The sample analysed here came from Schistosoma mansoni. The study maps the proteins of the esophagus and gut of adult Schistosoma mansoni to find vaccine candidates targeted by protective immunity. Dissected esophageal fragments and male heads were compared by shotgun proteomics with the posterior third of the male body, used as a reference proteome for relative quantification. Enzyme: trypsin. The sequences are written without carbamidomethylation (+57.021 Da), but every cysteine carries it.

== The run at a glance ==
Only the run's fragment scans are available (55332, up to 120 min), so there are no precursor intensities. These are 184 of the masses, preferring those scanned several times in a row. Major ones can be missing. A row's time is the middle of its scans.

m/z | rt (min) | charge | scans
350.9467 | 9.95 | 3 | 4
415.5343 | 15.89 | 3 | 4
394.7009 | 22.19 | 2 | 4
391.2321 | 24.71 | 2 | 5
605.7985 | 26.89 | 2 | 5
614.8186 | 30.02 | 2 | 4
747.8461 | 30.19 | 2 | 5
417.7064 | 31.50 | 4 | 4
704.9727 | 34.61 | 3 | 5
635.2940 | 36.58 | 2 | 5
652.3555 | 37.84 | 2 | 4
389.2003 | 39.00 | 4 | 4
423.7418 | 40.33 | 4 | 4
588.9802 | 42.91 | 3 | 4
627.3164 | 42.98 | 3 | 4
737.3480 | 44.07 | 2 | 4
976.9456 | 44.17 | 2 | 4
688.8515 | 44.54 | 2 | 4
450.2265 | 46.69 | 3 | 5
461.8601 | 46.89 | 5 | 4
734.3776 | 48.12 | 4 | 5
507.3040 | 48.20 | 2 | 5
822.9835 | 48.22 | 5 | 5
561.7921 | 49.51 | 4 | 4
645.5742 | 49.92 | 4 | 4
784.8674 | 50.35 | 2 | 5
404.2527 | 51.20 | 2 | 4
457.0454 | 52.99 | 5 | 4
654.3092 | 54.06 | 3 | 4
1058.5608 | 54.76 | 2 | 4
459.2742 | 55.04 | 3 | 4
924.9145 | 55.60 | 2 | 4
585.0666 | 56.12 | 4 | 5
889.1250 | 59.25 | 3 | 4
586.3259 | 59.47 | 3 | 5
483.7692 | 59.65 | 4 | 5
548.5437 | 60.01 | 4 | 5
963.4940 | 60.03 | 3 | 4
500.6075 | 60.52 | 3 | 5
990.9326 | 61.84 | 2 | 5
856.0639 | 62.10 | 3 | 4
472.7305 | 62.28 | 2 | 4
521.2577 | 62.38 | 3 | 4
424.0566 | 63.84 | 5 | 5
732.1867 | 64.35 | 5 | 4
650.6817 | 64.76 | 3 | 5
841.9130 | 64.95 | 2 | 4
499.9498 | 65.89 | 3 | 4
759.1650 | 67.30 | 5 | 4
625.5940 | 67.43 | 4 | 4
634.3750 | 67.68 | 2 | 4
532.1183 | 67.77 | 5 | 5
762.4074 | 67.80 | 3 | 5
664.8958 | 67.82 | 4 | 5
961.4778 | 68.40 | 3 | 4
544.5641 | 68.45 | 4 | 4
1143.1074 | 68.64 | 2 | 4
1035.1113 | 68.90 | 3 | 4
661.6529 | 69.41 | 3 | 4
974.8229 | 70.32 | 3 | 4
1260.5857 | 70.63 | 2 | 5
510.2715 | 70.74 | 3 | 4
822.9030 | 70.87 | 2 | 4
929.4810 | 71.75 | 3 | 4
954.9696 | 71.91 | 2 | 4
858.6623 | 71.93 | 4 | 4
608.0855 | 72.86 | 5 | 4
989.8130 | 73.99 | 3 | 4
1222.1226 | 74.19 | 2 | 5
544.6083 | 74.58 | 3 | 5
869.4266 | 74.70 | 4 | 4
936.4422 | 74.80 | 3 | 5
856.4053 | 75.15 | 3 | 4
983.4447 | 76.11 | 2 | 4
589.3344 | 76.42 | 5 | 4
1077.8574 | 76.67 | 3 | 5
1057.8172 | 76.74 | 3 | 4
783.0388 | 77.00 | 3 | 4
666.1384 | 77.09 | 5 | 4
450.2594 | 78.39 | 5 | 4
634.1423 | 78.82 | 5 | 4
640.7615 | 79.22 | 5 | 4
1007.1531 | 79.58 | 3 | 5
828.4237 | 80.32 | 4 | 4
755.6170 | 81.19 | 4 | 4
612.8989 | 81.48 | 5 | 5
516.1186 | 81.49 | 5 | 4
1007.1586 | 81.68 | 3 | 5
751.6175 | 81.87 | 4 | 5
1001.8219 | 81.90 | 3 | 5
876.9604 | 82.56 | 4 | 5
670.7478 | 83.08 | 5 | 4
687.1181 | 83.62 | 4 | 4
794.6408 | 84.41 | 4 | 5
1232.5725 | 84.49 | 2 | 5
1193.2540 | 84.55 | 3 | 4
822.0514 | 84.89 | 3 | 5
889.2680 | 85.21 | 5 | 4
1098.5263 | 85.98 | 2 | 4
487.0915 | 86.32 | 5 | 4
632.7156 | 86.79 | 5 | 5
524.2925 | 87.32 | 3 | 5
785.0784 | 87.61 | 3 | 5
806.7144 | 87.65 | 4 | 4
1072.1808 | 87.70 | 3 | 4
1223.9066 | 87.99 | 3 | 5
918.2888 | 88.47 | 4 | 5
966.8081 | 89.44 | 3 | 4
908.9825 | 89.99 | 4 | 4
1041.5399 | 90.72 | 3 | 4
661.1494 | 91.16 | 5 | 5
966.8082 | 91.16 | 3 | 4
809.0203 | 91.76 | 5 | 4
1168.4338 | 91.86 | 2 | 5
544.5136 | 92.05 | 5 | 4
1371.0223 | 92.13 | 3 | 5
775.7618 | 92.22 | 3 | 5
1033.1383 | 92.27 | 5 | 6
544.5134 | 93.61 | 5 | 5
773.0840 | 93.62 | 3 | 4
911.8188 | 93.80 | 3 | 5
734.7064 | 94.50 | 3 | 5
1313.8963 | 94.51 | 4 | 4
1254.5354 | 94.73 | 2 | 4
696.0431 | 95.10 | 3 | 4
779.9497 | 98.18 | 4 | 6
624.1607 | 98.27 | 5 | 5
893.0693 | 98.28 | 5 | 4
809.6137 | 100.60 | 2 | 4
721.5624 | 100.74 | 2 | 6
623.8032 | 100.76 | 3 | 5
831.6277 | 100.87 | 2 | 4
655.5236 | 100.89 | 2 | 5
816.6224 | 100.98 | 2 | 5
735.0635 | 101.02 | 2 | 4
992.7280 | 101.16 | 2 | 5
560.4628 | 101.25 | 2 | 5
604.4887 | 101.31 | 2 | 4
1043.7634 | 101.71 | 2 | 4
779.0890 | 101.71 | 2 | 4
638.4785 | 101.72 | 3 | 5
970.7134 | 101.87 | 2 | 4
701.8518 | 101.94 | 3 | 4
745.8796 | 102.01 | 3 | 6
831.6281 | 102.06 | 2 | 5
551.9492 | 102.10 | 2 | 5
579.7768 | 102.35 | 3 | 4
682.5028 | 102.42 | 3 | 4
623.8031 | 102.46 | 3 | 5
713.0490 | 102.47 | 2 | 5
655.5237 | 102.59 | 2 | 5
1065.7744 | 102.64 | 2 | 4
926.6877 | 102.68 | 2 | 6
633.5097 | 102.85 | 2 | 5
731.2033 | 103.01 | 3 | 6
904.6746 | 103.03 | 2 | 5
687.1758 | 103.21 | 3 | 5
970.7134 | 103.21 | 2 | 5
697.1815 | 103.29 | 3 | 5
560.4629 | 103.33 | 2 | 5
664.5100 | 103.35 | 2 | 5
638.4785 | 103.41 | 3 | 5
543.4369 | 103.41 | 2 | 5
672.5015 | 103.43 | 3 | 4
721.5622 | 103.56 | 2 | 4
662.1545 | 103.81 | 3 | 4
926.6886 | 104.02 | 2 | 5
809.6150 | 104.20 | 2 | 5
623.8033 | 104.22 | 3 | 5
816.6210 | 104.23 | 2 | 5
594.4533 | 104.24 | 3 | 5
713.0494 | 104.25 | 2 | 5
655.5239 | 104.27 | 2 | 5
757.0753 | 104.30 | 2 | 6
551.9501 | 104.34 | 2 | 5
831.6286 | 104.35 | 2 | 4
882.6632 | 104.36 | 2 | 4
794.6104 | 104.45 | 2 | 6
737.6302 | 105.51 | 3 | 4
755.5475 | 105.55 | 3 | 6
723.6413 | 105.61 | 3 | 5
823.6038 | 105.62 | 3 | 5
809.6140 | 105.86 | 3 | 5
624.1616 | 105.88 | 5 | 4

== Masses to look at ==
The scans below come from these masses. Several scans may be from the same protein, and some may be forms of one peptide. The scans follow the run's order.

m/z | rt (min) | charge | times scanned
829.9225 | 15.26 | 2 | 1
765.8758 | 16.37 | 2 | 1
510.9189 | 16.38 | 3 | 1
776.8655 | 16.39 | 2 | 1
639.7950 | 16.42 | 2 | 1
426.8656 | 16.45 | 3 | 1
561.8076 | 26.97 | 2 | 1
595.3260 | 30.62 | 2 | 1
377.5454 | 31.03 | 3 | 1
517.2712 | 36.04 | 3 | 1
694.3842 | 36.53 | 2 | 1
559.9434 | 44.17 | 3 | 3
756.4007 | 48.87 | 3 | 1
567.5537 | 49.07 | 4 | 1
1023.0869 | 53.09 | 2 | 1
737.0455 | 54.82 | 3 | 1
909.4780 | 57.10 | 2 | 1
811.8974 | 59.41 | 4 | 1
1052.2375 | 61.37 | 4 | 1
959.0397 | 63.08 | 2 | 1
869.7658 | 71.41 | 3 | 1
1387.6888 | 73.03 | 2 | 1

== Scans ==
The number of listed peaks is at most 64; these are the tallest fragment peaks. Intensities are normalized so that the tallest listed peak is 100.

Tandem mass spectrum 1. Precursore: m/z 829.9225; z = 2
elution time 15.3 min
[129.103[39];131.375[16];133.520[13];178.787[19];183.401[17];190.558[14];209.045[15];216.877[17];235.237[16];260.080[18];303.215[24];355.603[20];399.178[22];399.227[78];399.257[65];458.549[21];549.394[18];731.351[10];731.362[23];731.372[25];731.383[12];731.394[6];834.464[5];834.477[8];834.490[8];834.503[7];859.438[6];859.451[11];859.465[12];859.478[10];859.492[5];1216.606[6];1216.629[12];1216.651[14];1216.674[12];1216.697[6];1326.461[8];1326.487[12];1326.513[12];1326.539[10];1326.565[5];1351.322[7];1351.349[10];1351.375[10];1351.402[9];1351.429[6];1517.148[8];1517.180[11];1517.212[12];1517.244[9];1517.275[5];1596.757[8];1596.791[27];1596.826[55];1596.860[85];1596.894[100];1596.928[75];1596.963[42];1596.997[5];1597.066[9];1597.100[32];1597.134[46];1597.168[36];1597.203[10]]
Fragment assignments: y1-H2O (129.103), y6 (731.372), y2 (303.215), y7 (859.465)
Match: QLDDAEKKPDSERK
P(correct): 0.55
Also possible: another sequence or form 0.45

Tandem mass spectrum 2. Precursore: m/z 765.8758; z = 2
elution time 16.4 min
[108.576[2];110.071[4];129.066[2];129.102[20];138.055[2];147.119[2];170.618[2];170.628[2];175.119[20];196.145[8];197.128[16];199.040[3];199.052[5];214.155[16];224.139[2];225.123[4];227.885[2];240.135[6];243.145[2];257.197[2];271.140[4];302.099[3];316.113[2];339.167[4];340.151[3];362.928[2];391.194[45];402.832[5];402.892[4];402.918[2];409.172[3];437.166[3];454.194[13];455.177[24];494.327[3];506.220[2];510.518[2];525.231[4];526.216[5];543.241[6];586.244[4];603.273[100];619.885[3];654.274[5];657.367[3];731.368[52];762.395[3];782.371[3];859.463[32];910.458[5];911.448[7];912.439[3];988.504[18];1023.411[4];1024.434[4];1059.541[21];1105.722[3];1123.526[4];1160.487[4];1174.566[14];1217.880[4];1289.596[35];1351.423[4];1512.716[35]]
Fragment assignments: y5 (603.273), y6 (731.368), y3 (391.194), y11 (1289.596), y7 (859.463), b4-NH3 (455.177), y9 (1059.541), y1 (175.119), y8 (988.504), a2 (214.155), y10 (1174.566), b4-H2O (454.194), b8-NH3 (911.448), b5 (543.241), b8-H2O (910.458), b5-NH3 (526.216), b6-H2O (654.274), b3-H2O (339.167), b5-H2O (525.231), b2-NH3 (225.123), y5-NH3 (586.244), b10-NH3 (1123.526), b7-H2O (782.371), b3-NH3 (340.151), internal DDA (302.099), internal KK (257.197), y4 (506.220), internal DAE (316.113), b2-H2O (224.139)
Match: QLDDAEKKPDSER
P(correct): 0.99

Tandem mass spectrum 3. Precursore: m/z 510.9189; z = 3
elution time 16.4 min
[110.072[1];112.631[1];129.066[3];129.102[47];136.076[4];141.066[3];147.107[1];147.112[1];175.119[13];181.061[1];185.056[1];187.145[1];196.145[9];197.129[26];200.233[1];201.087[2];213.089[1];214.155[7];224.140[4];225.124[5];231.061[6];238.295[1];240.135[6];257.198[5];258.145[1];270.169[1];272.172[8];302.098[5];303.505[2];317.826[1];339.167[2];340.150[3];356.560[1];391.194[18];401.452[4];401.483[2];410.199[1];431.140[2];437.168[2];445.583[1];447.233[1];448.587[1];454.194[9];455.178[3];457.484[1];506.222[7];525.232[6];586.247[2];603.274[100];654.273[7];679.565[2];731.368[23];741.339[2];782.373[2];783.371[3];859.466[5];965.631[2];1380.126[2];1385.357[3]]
Same neutral mass as scan 2, at another charge and at about the same time. Shared peaks include that scan's y1, y3, y4, y5, y6 and y7.
Fragment assignments: y5 (603.274), y6 (731.368), y3 (391.194), y1 (175.119), b4-H2O (454.194), a2 (214.155), b6-H2O (654.273), y4 (506.222), b5-H2O (525.232), internal EK-H2O (240.135), internal DD (231.061), b2-NH3 (225.124), y7 (859.466), internal KK (257.198), internal DDA (302.098), b2-H2O (224.140), b3-NH3 (340.150), b4-NH3 (455.178), b3-H2O (339.167), internal DDAE (431.140), b7-H2O (782.373), y5-NH3 (586.247), internal AE (201.087), internal EK (258.145), internal PD (213.089)
Match: QLDDAEKKPDSER
P(correct): 0.99

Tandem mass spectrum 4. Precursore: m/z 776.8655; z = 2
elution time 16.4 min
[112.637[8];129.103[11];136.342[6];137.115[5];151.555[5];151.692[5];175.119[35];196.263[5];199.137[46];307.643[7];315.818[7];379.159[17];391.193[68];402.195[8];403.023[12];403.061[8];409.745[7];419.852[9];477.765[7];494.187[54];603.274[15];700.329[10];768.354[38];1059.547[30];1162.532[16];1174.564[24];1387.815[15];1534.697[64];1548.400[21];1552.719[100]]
Fragment assignments: prec (1552.719), y3 (391.193), b4 (494.187), prec-NH3²⁺ (768.354), y1 (175.119), y9 (1059.547), y10 (1174.564), b3 (379.159), b10 (1162.532), y5 (603.274)
Match: QLDDAEKKPDSER + a sodium ion in place of a proton (+21.982 Da) (site open)
P(correct): 0.40
Also possible: another sequence or form 0.60

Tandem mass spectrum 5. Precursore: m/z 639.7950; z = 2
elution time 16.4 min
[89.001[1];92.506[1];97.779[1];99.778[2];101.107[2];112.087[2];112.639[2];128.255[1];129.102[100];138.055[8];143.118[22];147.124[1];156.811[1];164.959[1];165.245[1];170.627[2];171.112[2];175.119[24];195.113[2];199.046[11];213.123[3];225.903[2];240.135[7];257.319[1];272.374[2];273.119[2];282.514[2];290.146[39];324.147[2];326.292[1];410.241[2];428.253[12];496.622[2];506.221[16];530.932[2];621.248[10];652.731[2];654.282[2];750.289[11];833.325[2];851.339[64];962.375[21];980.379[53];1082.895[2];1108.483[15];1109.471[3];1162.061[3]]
Fragment assignments: y7 (851.339), y8 (980.379), y2 (290.146), y1 (175.119), a2 (143.118), y8-H2O (962.375), y4 (506.221), y9 (1108.483), b4 (428.253), y6 (750.289), y5 (621.248), y7-H2O (833.325), immonium R-NH3 (112.087), b4-H2O (410.241), immonium K (101.107), y2-NH3 (273.119), b2 (171.112)
Match: GIKETEDTDDR
P(correct): 0.99

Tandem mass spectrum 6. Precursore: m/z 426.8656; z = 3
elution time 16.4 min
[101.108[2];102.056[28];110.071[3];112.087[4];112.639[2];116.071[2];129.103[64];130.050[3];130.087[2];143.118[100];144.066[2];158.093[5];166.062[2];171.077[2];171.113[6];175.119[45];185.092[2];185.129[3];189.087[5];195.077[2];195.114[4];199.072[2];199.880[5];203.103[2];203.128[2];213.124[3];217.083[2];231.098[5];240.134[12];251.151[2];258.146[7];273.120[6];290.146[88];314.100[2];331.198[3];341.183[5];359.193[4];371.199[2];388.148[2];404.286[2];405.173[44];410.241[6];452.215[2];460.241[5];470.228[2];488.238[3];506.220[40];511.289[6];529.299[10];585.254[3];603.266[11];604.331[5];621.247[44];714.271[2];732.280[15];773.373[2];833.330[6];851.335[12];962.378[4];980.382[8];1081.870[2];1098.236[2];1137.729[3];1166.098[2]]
Same neutral mass as scan 5, in a different charge state and at about the same time. Shared peaks include that scan's b2, y1, y2, y4, y5, y7 and y8.
Fragment assignments: a2 (143.118), y2 (290.146), y1 (175.119), y3 (405.173), y5 (621.247), y4 (506.220), immonium E (102.056), y6-H2O (732.280), y7 (851.335), internal KE-H2O (240.134), b5 (529.299), y8 (980.382), internal KE (258.146), y2-NH3 (273.120), b5-H2O (511.289), y7-H2O (833.330), b2 (171.113), b4-H2O (410.241), internal ET (231.098), y1-NH3 (158.093), internal KET-H2O (341.183), internal DT-CO (189.087), internal KET (359.193), immonium R-NH3 (112.087), y8-H2O (962.378), internal KETE (488.238), y3-NH3 (388.148), internal DT (217.083), internal DT-H2O (199.072), internal ET-CO (203.103), b7 (773.373), immonium K (101.108)
Match: GIKETEDTDDR
P(correct): 0.99

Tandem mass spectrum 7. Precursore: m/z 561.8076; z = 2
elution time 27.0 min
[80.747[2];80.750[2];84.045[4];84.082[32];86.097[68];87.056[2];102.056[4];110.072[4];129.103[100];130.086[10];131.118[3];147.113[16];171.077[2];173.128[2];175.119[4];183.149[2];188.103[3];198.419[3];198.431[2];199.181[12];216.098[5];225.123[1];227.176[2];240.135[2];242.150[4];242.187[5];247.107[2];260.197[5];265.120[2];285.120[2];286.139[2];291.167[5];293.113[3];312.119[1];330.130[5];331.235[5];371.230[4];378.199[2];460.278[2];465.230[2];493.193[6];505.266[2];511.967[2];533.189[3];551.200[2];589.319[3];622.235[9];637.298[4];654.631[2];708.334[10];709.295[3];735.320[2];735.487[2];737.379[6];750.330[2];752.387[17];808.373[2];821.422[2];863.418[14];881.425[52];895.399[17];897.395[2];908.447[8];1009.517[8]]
Fragment assignments: y1-H2O (129.103), immonium L/I (86.097), y7 (881.425), immonium K-NH3 (84.082), y6 (752.387), y1 (147.113), b7 (863.418), y1-NH3 (130.086), y8 (1009.517), internal YEEA (493.193), b2 (242.187), internal EEA (330.130), y3 (331.235), y2 (260.197), immonium E-H2O (84.045), b3 (371.230), immonium E (102.056), y5 (589.319), internal EY (293.113), y4 (460.278), y8²⁺ (505.266), internal EYEE (551.200), internal EY-CO (265.120), internal EEA-H2O (312.119)
Match: LKEYEEAIK
P(correct): 0.99
Apparently also in the isolation window: NTSLASQMSGK (2+, m/z 562.28): b2 (216.098), y3 (291.167), y6 (637.298), y7 (708.334), y8 (821.422), y9 (908.447)

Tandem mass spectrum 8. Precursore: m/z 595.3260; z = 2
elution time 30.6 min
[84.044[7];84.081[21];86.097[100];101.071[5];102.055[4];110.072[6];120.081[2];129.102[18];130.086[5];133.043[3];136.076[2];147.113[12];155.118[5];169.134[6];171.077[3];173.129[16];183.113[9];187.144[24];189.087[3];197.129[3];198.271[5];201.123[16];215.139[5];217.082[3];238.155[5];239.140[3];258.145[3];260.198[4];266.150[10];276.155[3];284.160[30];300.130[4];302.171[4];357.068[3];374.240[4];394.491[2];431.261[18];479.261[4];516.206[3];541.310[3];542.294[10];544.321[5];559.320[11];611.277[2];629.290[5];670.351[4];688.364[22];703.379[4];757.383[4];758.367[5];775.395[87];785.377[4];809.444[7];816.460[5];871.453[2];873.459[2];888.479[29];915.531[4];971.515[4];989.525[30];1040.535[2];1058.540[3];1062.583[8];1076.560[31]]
Fragment assignments: immonium L/I (86.097), y7 (775.395), y10 (1076.560), y9 (989.525), b3-H2O (284.160), y8 (888.479), internal TL-CO (187.144), y6 (688.364), immonium K-NH3 (84.081), y4 (431.261), y1-H2O (129.102), a2 (173.129), b2 (201.123), y1 (147.113), y5 (559.320), y5-NH3 (542.294), b2-H2O (183.113), immonium E-H2O (84.044), y7-NH3 (758.367), internal TL (215.139), y1-NH3 (130.086), immonium Q (101.071), b3 (302.171), y6-H2O (670.351), y9-H2O (971.515), y3 (374.240), y7-H2O (757.383), y2 (260.198), immonium E (102.055), internal QGN (300.130), internal ST-H2O (171.077), internal SE (217.082), internal TL-H2O (197.129), y10-H2O (1058.540), internal ST (189.087), y8-NH3 (871.453)
Match: ISTLSEQGNLK
P(correct): 0.99
Apparently also in the isolation window: KGPVTGYIVEK (2+, m/z 595.85): y2 (276.155), b7 (703.379), y7 (809.444), b8 (816.460), b9 (915.531), y10 (1062.583)

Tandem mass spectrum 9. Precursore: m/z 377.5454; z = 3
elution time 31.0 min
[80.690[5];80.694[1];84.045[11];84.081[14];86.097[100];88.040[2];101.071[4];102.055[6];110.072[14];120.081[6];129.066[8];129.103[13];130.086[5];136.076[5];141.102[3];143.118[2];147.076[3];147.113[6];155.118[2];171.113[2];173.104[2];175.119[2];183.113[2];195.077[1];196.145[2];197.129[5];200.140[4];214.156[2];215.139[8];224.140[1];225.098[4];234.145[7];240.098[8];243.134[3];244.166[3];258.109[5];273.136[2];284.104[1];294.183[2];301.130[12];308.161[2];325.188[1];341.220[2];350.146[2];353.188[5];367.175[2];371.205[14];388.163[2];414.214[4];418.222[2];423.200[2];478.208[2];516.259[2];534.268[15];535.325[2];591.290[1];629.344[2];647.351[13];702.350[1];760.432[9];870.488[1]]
Fragment assignments: immonium L/I (86.097), y4 (534.268), immonium H (110.072), immonium K-NH3 (84.081), y3 (371.205), y5 (647.351), y1-H2O (129.103), internal YH (301.130), immonium E-H2O (84.045), b6 (760.432), a2 (215.139), internal EQ-H2O (240.098), y2 (234.145), immonium E (102.055), y1 (147.113), immonium Y (136.076), y1-NH3 (130.086), internal EQ (258.109), internal LYH (414.214), immonium Q (101.071), internal HS (225.098), b2 (243.134), y4-H2O (516.259), y5-H2O (629.344), internal YH-CO (273.136), internal YHS (388.163), y7-H2O (870.488)
Match: IEQLLYHSK
P(correct): 0.99

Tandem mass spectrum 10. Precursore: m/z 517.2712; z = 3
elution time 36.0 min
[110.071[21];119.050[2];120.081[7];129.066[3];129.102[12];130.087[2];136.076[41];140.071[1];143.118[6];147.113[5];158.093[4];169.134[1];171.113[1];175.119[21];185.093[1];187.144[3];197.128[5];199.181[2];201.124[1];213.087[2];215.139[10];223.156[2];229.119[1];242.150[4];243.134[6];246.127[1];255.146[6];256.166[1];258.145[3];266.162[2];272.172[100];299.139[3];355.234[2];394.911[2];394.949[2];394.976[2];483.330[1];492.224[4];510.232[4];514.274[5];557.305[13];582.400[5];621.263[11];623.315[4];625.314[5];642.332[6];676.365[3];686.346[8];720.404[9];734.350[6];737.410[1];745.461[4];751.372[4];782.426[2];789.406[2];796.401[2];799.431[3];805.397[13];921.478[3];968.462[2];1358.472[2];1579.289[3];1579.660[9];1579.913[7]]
Fragment assignments: y2 (272.172), immonium H (110.071), y1 (175.119), y5 (557.305), internal EI-CO (215.139), y6 (686.346), internal GI-CO (143.118), b6-NH3 (734.350), internal EI (243.134), y2-NH3 (255.146), b4 (510.232), b5 (623.315), b4-H2O (492.224), y1-NH3 (158.093), internal IQ (242.150), b6 (751.372), y7 (799.431), b2 (266.162), internal IQL (355.234), internal DP (213.087), internal GI (171.113), internal ID (229.119), internal ID-CO (201.124), internal DP-CO (185.093)
Match: HKDEIQLEGIDPR
P(correct): 0.99

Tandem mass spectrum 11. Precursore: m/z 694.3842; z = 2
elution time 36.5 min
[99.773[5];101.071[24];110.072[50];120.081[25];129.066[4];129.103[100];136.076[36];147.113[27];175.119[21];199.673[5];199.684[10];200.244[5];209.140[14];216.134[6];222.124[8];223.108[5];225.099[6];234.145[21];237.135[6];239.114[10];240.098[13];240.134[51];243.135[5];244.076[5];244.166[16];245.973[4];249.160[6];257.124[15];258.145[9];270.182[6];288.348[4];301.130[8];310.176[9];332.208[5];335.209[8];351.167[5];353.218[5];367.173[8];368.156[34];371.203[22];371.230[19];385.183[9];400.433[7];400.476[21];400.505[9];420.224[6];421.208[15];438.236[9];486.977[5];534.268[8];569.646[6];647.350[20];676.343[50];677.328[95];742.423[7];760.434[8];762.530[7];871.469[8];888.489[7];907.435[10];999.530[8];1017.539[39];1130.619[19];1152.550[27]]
Against scan 9, this peptide measures about 257.14 Da heavier. Recurring here: scan 9's y1, y2, y3, y4 and y5.
Fragment assignments: y1-H2O (129.103), b2-H2O (240.134), immonium H (110.072), y8 (1017.539), immonium Y (136.076), y1 (147.113), immonium Q (101.071), y3 (371.203), y2 (234.145), y5 (647.350), y9 (1130.619), b3 (371.230), b2 (258.145), y4 (534.268), y8-H2O (999.530), y6 (760.434), y7-NH3 (871.469), y7 (888.489), y6-H2O (742.423), y2-H2O (216.134), b3-H2O (353.218)
Match: EKIEQLLYHSK
P(correct): 0.99

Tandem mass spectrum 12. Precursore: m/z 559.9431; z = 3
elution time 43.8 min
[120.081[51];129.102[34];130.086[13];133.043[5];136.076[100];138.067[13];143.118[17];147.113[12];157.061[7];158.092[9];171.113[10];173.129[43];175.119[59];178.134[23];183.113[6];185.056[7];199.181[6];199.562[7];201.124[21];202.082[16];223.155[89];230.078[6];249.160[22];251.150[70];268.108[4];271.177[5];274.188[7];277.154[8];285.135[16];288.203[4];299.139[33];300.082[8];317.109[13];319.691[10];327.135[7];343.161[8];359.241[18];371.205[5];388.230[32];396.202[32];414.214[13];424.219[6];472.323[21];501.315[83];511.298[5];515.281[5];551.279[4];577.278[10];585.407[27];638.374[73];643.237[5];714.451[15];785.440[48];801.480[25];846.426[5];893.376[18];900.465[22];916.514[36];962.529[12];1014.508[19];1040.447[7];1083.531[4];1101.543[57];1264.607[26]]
Fragment assignments: immonium Y (136.076), a2 (223.155), y4 (501.315), y5 (638.374), b2 (251.150), y1 (175.119), y9 (1101.543), immonium F (120.081), y6 (785.440), internal YY-CO (299.139), y3 (388.230), b3-H2O (396.202), y10 (1264.607), y7 (900.465), internal LY-CO (249.160), y8 (1014.508), b7 (893.376), internal FH (285.135), internal SN (202.082), b3 (414.214), internal SND (317.109), b4 (577.278), y5²⁺ (319.691), y1-NH3 (158.092), internal LY (277.154), internal YY (327.135), b8 (1040.447), y2 (274.188), internal ND (230.078), y3-NH3 (371.205), y9-H2O (1083.531), y9²⁺ (551.279)
Match: HLYYSNDFHINVR
P(correct): 0.99

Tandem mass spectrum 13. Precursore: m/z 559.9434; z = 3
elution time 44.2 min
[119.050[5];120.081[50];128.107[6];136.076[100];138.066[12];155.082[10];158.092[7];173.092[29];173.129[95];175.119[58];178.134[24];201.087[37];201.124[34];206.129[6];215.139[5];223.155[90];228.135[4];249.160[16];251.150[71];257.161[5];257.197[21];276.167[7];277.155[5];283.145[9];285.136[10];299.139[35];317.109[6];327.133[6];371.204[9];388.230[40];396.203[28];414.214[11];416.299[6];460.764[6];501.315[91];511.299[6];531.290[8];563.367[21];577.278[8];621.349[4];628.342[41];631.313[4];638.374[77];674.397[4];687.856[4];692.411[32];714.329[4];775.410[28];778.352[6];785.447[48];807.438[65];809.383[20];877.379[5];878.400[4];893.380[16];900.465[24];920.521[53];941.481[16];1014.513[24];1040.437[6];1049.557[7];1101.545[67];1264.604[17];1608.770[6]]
The same precursor as scan 12 and at about the same time. The peaks in common include that scan's y3, y4, y5, y6, y7, y8, y9 and y10.
Fragment assignments: immonium Y (136.076), y4 (501.315), a2 (223.155), y5 (638.374), b2 (251.150), y9 (1101.545), y1 (175.119), immonium F (120.081), y6 (785.447), y3 (388.230), internal YY-CO (299.139), b3-H2O (396.203), y7 (900.465), y8 (1014.513), y10 (1264.604), b7 (893.380), internal LY-CO (249.160), b3 (414.214), internal FH (285.136), y3-NH3 (371.204), b4 (577.278), y1-NH3 (158.092), b6 (778.352), internal SND (317.109), internal YY (327.133), internal LY (277.155), y2-NH3 (257.161), y5-NH3 (621.349), internal IN (228.135)
Match: HLYYSNDFHINVR
P(correct): 0.99
Apparently also in the isolation window: AELDEFLKR (2+, m/z 560.80): b2 (201.087), y3 (416.299), y4 (563.367), y5 (692.411), y6 (807.438), y7 (920.521), y8 (1049.557)

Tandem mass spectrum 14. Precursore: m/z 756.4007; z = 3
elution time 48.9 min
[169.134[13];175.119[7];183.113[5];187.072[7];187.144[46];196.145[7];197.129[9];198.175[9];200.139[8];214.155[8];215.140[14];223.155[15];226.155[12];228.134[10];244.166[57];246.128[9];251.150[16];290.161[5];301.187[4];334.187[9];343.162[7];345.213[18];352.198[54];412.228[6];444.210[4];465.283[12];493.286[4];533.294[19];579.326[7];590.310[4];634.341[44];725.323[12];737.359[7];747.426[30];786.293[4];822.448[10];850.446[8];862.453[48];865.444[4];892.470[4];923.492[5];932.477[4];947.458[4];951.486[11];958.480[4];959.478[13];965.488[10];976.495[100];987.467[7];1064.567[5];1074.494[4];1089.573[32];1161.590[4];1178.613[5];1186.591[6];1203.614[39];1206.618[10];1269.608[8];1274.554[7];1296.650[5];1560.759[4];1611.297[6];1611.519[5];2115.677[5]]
Fragment assignments: y9 (976.495), y2 (244.166), b3 (352.198), y8 (862.453), a2 (187.144), y6 (634.341), y11 (1203.614), y10 (1089.573), y7 (747.426), y5 (533.294), y3 (345.213), internal IH (251.150), internal IH-CO (223.155), b2 (215.140), y9-NH3 (959.478), y2-H2O (226.155), b4 (465.283), b8 (951.486), internal IN (228.134), b7 (822.448), b2-H2O (197.129), b3-H2O (334.187), internal IN-CO (200.139), internal LND (343.162), b5 (579.326), y11-NH3 (1186.591), b9 (1064.567), a8 (923.492), b10 (1178.613), y9-H2O (958.480), b10-NH3 (1161.590), y14 (1560.759), internal HINK (493.286), internal NDLT (444.210)
Match: TIHINKDELNLNDLTSTTPK
P(correct): 0.99

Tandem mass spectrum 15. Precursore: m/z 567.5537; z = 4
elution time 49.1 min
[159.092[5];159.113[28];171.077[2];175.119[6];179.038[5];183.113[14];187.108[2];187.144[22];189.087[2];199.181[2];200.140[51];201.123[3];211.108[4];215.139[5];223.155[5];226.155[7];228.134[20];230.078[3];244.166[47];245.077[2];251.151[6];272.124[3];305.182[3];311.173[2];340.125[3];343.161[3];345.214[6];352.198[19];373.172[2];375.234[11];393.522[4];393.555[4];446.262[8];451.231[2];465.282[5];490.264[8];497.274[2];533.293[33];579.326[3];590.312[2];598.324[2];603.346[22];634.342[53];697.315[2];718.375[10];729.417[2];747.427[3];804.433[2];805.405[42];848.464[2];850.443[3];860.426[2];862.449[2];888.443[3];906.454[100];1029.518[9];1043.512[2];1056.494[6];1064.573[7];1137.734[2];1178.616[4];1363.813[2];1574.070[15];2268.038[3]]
The same neutral mass as scan 14, in a different charge state and at about the same time. Shared peaks include scan 14's b9, b10, y2, y3, y5, y6, y7 and y8.
Fragment assignments: y6 (634.342), y2 (244.166), y5 (533.293), a2 (187.144), b3 (352.198), y4 (446.262), b9 (1064.573), y2-H2O (226.155), y3 (345.214), b2 (215.139), b4 (465.282), b10 (1178.616), y7 (747.427), b5 (579.326), internal LND (343.161), y8 (862.449), y7-H2O (729.417), internal KDE (373.172), b7-H2O (804.433)
Match: TIHINKDELNLNDLTSTTPK
P(correct): 0.99
Apparently also in the isolation window: NLTSDLDSLR (2+, m/z 567.29): y1 (175.119), b2 (228.134), y3 (375.234), y4 (490.264), y5 (603.346), y6 (718.375), y7 (805.405), y8 (906.454)

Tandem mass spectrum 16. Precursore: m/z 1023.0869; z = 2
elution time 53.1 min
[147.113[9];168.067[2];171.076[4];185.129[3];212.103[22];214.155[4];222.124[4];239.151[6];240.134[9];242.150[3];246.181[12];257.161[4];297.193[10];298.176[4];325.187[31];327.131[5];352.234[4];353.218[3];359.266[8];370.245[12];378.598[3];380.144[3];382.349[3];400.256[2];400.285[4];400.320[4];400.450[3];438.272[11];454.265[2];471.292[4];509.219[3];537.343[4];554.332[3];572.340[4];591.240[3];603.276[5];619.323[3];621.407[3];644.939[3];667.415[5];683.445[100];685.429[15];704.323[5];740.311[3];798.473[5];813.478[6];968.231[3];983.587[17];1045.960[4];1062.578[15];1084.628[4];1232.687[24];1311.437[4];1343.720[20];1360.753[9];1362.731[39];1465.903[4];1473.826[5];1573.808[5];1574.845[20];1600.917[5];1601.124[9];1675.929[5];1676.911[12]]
Fragment assignments: y6 (683.445), b12 (1362.731), internal PNI (325.187), y11 (1232.687), internal PN (212.103), y12-NH3 (1343.720), b9 (983.587), y9 (1062.578), b6 (685.429), b3 (370.245), y2 (246.181), internal PNII (438.272), b2-NH3 (240.134), y1 (147.113), y12 (1360.753), y3 (359.266), b2-H2O (239.151), b7 (813.478), b6-H2O (667.415), b14 (1573.808), y13 (1473.826), y7 (798.473), y15 (1675.929), internal DPN (327.131), b5 (572.340), internal PNIIV (537.343), b4 (471.292), b2 (257.161), b3-H2O (352.234), b10 (1084.628), internal QI-CO (214.155), internal QI (242.150), b3-NH3 (353.218), b5-H2O (554.332), internal TYD (380.144), b4-NH3 (454.265)
Match: KQITTIQGITYDPNIIVK
P(correct): 0.99

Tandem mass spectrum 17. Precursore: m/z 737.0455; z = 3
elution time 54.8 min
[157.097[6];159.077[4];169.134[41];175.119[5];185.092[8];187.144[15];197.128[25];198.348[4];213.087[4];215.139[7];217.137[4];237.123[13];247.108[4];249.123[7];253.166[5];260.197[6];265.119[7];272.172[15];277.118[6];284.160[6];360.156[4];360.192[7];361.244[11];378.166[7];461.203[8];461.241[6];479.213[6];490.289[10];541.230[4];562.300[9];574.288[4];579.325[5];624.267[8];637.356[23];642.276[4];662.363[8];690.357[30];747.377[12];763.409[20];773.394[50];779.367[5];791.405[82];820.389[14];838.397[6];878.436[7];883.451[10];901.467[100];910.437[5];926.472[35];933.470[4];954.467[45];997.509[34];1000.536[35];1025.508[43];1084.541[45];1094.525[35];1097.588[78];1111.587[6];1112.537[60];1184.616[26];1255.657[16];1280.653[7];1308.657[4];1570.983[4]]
Fragment assignments: y7 (901.467), b6 (791.405), y9 (1097.588), b9 (1112.537), b6-H2O (773.394), b7 (954.467), a9 (1084.541), b8 (1025.508), internal PV-CO (169.134), b9-H2O (1094.525), y8 (1000.536), a7 (926.472), a8 (997.509), b5 (690.357), y10 (1184.616), internal PV (197.128), y5 (637.356), a6 (763.409), y11 (1255.657), internal TI-CO (187.144), internal TY-CO (237.123), y3 (361.244), y7-H2O (883.451), y4 (490.289), b4 (562.300), internal SP (185.092), a5 (662.363), internal TFE (378.166), internal PVY (360.192), internal TI (215.139), internal TY (265.119), internal TF (249.123), internal SP-CO (157.097), internal SPV (284.160), internal TFET (479.213), y2 (260.197), internal PVYT (461.241), internal FE (277.118), b2-NH3 (253.166), internal TY-H2O (247.108), internal TFE-H2O (360.156), internal AS (159.077), b11 (1308.657), internal YTFE (541.230)
Match: IREYQTYASPVYTFETIK
P(correct): 0.99

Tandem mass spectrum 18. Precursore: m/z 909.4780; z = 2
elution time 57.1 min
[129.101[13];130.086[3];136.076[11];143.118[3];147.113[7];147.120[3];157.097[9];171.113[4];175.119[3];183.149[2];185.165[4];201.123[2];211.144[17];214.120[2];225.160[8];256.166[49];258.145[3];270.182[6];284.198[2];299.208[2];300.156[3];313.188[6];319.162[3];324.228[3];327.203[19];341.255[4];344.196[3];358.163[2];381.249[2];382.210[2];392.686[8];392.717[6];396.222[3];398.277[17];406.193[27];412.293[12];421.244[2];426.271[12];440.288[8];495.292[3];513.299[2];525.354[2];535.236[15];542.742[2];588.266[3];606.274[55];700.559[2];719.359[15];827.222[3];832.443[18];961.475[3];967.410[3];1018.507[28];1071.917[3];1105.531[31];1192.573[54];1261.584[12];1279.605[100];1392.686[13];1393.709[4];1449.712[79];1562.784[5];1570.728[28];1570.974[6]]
Fragment assignments: y13 (1279.605), y15 (1449.712), y6 (606.274), y12 (1192.573), b3 (256.166), y11 (1105.531), y10 (1018.507), y4 (406.193), internal GVIG (327.203), y8 (832.443), a5 (398.277), y7 (719.359), y5 (535.236), y14 (1392.686), a2 (129.101), y13-H2O (1261.584), b5 (426.271), b2 (157.097), y1 (147.113), internal GVI (270.182), y16 (1562.784), internal IG (171.113), y6-H2O (588.266), y1-NH3 (130.086), y9 (961.475), internal IG-CO (143.118), internal GLS (258.145), y3 (319.162), internal GEL (300.156), internal IGL (284.198), internal LS (201.123)
Match: VGVIGLSSSGELIAESGDK
P(correct): 0.99

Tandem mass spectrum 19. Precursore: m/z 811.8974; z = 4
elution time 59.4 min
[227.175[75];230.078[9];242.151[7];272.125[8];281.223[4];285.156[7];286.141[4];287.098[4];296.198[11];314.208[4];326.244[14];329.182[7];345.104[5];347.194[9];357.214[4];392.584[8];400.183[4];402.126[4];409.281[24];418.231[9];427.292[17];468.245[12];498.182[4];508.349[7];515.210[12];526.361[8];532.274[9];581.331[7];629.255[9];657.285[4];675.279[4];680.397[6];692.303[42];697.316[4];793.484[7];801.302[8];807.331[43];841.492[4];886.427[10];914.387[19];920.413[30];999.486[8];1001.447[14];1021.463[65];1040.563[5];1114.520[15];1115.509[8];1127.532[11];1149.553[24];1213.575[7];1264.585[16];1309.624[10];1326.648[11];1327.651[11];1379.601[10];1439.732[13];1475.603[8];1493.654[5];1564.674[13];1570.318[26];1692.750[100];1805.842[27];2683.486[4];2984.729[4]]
Fragment assignments: y16 (1692.750), b2 (227.175), y9 (1021.463), y7 (807.331), y6 (692.303), y8 (920.413), y17 (1805.842), y10 (1149.553), b4-H2O (409.281), b4 (427.292), y11 (1264.585), b3 (326.244), b14 (1439.732), b13 isotope (1327.651), b13 (1326.648), internal LVT-H2O (296.198), y12 (1379.601), b13-NH3 (1309.624), y3 (347.194), internal ND (230.078), y4 (418.231), y5 (532.274), internal VDG (272.125), b5 (526.361), internal IGA (242.151), b5-H2O (508.349), internal GLN (285.156), b8-H2O (793.484), y3-H2O (329.182), b7-H2O (680.397), b10 (1040.563), internal NDD (345.104), y13 (1493.654), internal DGLN (400.183), internal LVT (314.208), internal DGL (286.141), y6-NH3 (675.279), internal NDDG (402.126), internal DGN (287.098)
Match: ILVTVDGLNDDGNLIGAANDDKTLDCNAEAK
P(correct): 0.99

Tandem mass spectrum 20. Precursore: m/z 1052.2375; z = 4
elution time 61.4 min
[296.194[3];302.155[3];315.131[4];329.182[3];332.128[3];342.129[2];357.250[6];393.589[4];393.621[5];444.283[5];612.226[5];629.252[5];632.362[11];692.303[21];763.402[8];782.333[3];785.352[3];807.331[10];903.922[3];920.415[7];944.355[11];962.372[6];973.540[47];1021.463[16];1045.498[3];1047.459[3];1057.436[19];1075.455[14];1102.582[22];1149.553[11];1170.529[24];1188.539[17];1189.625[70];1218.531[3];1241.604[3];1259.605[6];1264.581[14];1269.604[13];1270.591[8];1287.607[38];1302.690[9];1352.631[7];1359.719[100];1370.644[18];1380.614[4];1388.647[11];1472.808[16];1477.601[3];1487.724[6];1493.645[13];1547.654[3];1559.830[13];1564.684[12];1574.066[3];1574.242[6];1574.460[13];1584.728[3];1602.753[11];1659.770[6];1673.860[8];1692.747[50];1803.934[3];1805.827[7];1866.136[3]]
Relative to scan 19, this peptide measures about 961.36 Da heavier. Shared peaks include scan 19's y7, y8, y9, y10, y11, y13, y16 and y17. Shifted by that mass: that scan's b2 to 1188.539 (b10 here), b3 to 1287.607 (b11 here), b4 to 1388.647 (b12 here), b5 to 1487.724 (b13 here).
Fragment assignments: y16 (1692.747), b11 (1287.607), b10-H2O (1170.529), y6 (692.303), b9-H2O (1057.436), b12-H2O (1370.644), b10 (1188.539), y9 (1021.463), b9 (1075.455), y11 (1264.581), b11-H2O (1269.604), y13 (1493.645), y14 (1564.684), y10 (1149.553), b14 (1602.753), b12 (1388.647), b8-H2O (944.355), y7 (807.331), b11-NH3 (1270.591), y8 (920.415), y17 (1805.827), b15 (1659.770), a11 (1259.605), b13 (1487.724), b8 (962.372), internal NAE (315.131), b14-H2O (1584.728), y3-H2O (329.182), a9 (1047.459), y20²⁺ (1045.498), y14-NH3 (1547.654), b3-H2O (342.129)
Match: ETEDTDDRILVTVDGLNDDGNLIGAANDDKTLDCNAEAK
P(correct): 0.99
Apparently also in the isolation window: VMAENSLGLSEPLMTSSPIK (2+, m/z 1052.55): b3 (302.155), y3 (357.250), y4 (444.283), y6 (632.362), y7 (763.402), y9 (973.540), y10 (1102.582), y12 (1302.690), y13 (1359.719), y14 (1472.808), y15 (1559.830)

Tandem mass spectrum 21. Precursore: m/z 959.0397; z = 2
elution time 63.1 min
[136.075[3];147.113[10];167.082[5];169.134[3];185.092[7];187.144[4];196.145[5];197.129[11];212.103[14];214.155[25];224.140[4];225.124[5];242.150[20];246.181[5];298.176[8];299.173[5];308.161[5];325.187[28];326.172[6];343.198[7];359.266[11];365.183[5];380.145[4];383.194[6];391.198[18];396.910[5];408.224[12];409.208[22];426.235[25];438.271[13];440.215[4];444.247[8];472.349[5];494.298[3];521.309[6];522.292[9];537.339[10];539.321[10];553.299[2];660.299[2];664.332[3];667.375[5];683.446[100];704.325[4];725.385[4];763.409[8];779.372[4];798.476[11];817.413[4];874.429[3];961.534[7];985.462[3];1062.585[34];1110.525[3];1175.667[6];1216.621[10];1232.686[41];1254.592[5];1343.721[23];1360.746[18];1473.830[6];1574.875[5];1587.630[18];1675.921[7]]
Relative to scan 16, the neutral mass is about 128.09 Da lighter. Shared peaks include scan 16's y3, y6, y7, y9, y11, y12, y13 and y15. Shifted by that mass: that scan's b3 to 242.150 (b2 here), b4 to 343.198 (b3 here), b5 to 444.247 (b4 here).
Fragment assignments: y6 (683.446), y11 (1232.686), y9 (1062.585), b3-H2O (325.187), b4-H2O (426.235), a2 (214.155), y12-NH3 (1343.721), b2 (242.150), y12 (1360.746), internal PN (212.103), internal PNII (438.271), y3 (359.266), y7 (798.476), internal PNIIV (537.339), b5-H2O (539.321), b11-H2O (1216.621), y1 (147.113), b4 (444.247), b3 (343.198), y8 (961.534), y15 (1675.921), b3-NH3 (326.172), y13 (1473.830), y10 (1175.667), y14 (1574.875), b2-NH3 (225.124), y4 (472.349), b6-H2O (667.375), internal IQG (299.173), y2 (246.181), b7-NH3 (725.385), internal DPNI (440.215), b2-H2O (224.140), internal TYD (380.145), immonium Y (136.075)
Match: QITTIQGITYDPNIIVK
P(correct): 0.99

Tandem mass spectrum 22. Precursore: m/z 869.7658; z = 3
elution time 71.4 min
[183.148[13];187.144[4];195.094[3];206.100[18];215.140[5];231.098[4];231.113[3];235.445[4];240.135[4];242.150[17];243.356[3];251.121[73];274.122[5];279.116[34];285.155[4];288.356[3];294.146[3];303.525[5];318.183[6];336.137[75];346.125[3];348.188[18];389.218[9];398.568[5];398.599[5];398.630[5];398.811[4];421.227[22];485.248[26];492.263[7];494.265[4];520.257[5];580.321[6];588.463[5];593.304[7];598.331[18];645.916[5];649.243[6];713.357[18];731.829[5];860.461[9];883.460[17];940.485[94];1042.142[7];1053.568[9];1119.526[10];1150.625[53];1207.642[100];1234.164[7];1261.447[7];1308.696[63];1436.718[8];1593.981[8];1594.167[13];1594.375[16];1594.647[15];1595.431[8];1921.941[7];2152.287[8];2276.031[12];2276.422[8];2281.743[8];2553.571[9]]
Fragment assignments: y12 (1207.642), y9 (940.485), b3 (336.137), a2 (251.121), y13 (1308.696), y11 (1150.625), b2 (279.116), y4 (485.248), y6 (713.357), y3 (348.188), y5 (598.331), internal GIA (242.150), y8 (883.460), internal FGIA (389.218), y10 (1053.568), a5 (492.263), internal FGI (318.183), y5-H2O (580.321), b5 (520.257), internal IT (215.140), internal TE (231.098), internal IT-CO (187.144), internal TED (346.125)
Match: MFGIAITEDGTYTGPIGGLDLHSNK
P(correct): 0.99

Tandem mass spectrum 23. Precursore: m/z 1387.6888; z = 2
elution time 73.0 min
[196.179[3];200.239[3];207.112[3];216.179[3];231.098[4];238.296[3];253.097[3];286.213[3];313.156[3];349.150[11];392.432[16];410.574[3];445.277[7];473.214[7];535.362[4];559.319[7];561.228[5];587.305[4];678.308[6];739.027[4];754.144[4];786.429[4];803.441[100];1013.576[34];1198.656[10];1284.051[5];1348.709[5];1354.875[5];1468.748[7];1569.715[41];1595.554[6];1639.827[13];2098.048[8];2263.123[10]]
Fragment assignments: y7 (803.441), y9 (1013.576), internal SFN (349.150), y11 (1198.656), y5 (559.319), internal PFNN (473.214), y4 (445.277), b6 (678.308), b5-H2O (561.228), b2 (231.098)
Match: TESFNVGWTIATGPDGQPIPFNNLAK
P(correct): 0.90

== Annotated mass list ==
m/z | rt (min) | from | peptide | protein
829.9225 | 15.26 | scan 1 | QLDDAEKKPDSERK (uncertain) | Basement membrane-specific heparan sulfate proteoglycan core protein (A0A5K4F322), if the peptide is right
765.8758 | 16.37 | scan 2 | QLDDAEKKPDSER | Basement membrane-specific heparan sulfate proteoglycan core protein (A0A5K4F322)
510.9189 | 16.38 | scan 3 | QLDDAEKKPDSER | Basement membrane-specific heparan sulfate proteoglycan core protein (A0A5K4F322)
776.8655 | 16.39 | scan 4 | QLDDAEKKPDSER plus a sodium ion in place of a proton (+21.982 Da), site not determined (only a guess) | Basement membrane-specific heparan sulfate proteoglycan core protein (A0A5K4F322), if the peptide is right
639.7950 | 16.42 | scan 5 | GIKETEDTDDR | Basement membrane-specific heparan sulfate proteoglycan core protein (A0A5K4F322)
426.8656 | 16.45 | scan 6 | GIKETEDTDDR | Basement membrane-specific heparan sulfate proteoglycan core protein (A0A5K4F322)
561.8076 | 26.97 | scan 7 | LKEYEEAIK | Basement membrane-specific heparan sulfate proteoglycan core protein (A0A5K4F322)
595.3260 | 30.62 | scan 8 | ISTLSEQGNLK | Basement membrane-specific heparan sulfate proteoglycan core protein (A0A5K4F322)
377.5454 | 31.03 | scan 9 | IEQLLYHSK | Basement membrane-specific heparan sulfate proteoglycan core protein (A0A5K4F322)
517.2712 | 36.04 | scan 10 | HKDEIQLEGIDPR | Basement membrane-specific heparan sulfate proteoglycan core protein (A0A5K4F322)
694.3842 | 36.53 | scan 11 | EKIEQLLYHSK | Basement membrane-specific heparan sulfate proteoglycan core protein (A0A5K4F322)
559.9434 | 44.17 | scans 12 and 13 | HLYYSNDFHINVR | Basement membrane-specific heparan sulfate proteoglycan core protein (A0A5K4F322)
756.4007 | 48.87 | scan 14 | TIHINKDELNLNDLTSTTPK | Basement membrane-specific heparan sulfate proteoglycan core protein (A0A5K4F322)
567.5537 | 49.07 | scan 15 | TIHINKDELNLNDLTSTTPK | Basement membrane-specific heparan sulfate proteoglycan core protein (A0A5K4F322)
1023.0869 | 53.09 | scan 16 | KQITTIQGITYDPNIIVK | Basement membrane-specific heparan sulfate proteoglycan core protein (A0A5K4F322)
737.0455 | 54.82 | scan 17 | IREYQTYASPVYTFETIK | Basement membrane-specific heparan sulfate proteoglycan core protein (A0A5K4F322)
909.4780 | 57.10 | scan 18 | VGVIGLSSSGELIAESGDK | Basement membrane-specific heparan sulfate proteoglycan core protein (A0A5K4F322)
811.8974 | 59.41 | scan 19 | ILVTVDGLNDDGNLIGAANDDKTLDCNAEAK | Basement membrane-specific heparan sulfate proteoglycan core protein (A0A5K4F322)
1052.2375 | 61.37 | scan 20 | ETEDTDDRILVTVDGLNDDGNLIGAANDDKTLDCNAEAK | Basement membrane-specific heparan sulfate proteoglycan core protein (A0A5K4F322)
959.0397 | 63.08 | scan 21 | QITTIQGITYDPNIIVK | Basement membrane-specific heparan sulfate proteoglycan core protein (A0A5K4F322)
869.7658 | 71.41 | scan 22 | MFGIAITEDGTYTGPIGGLDLHSNK | Basement membrane-specific heparan sulfate proteoglycan core protein (A0A5K4F322)
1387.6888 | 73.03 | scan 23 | TESFNVGWTIATGPDGQPIPFNNLAK | Basement membrane-specific heparan sulfate proteoglycan core protein (A0A5K4F322)

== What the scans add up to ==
- Scans 2, 3, 5, 6, 7, 8, 9, 10, 11, 12, 13, 14, 15, 16, 17, 18, 19, 20, 21, 22 and 23: 17 peptides of Basement membrane-specific heparan sulfate proteoglycan core protein (A0A5K4F322). These scans cover residues 4839-4847, 4850-4891, 4938-4948, 4970-5005, 5008-5026, 5105-5117, 5246-5276, 5376-5406 and 5452-5497 of its 6807 residues. Scans 1 and 4 may belong here too.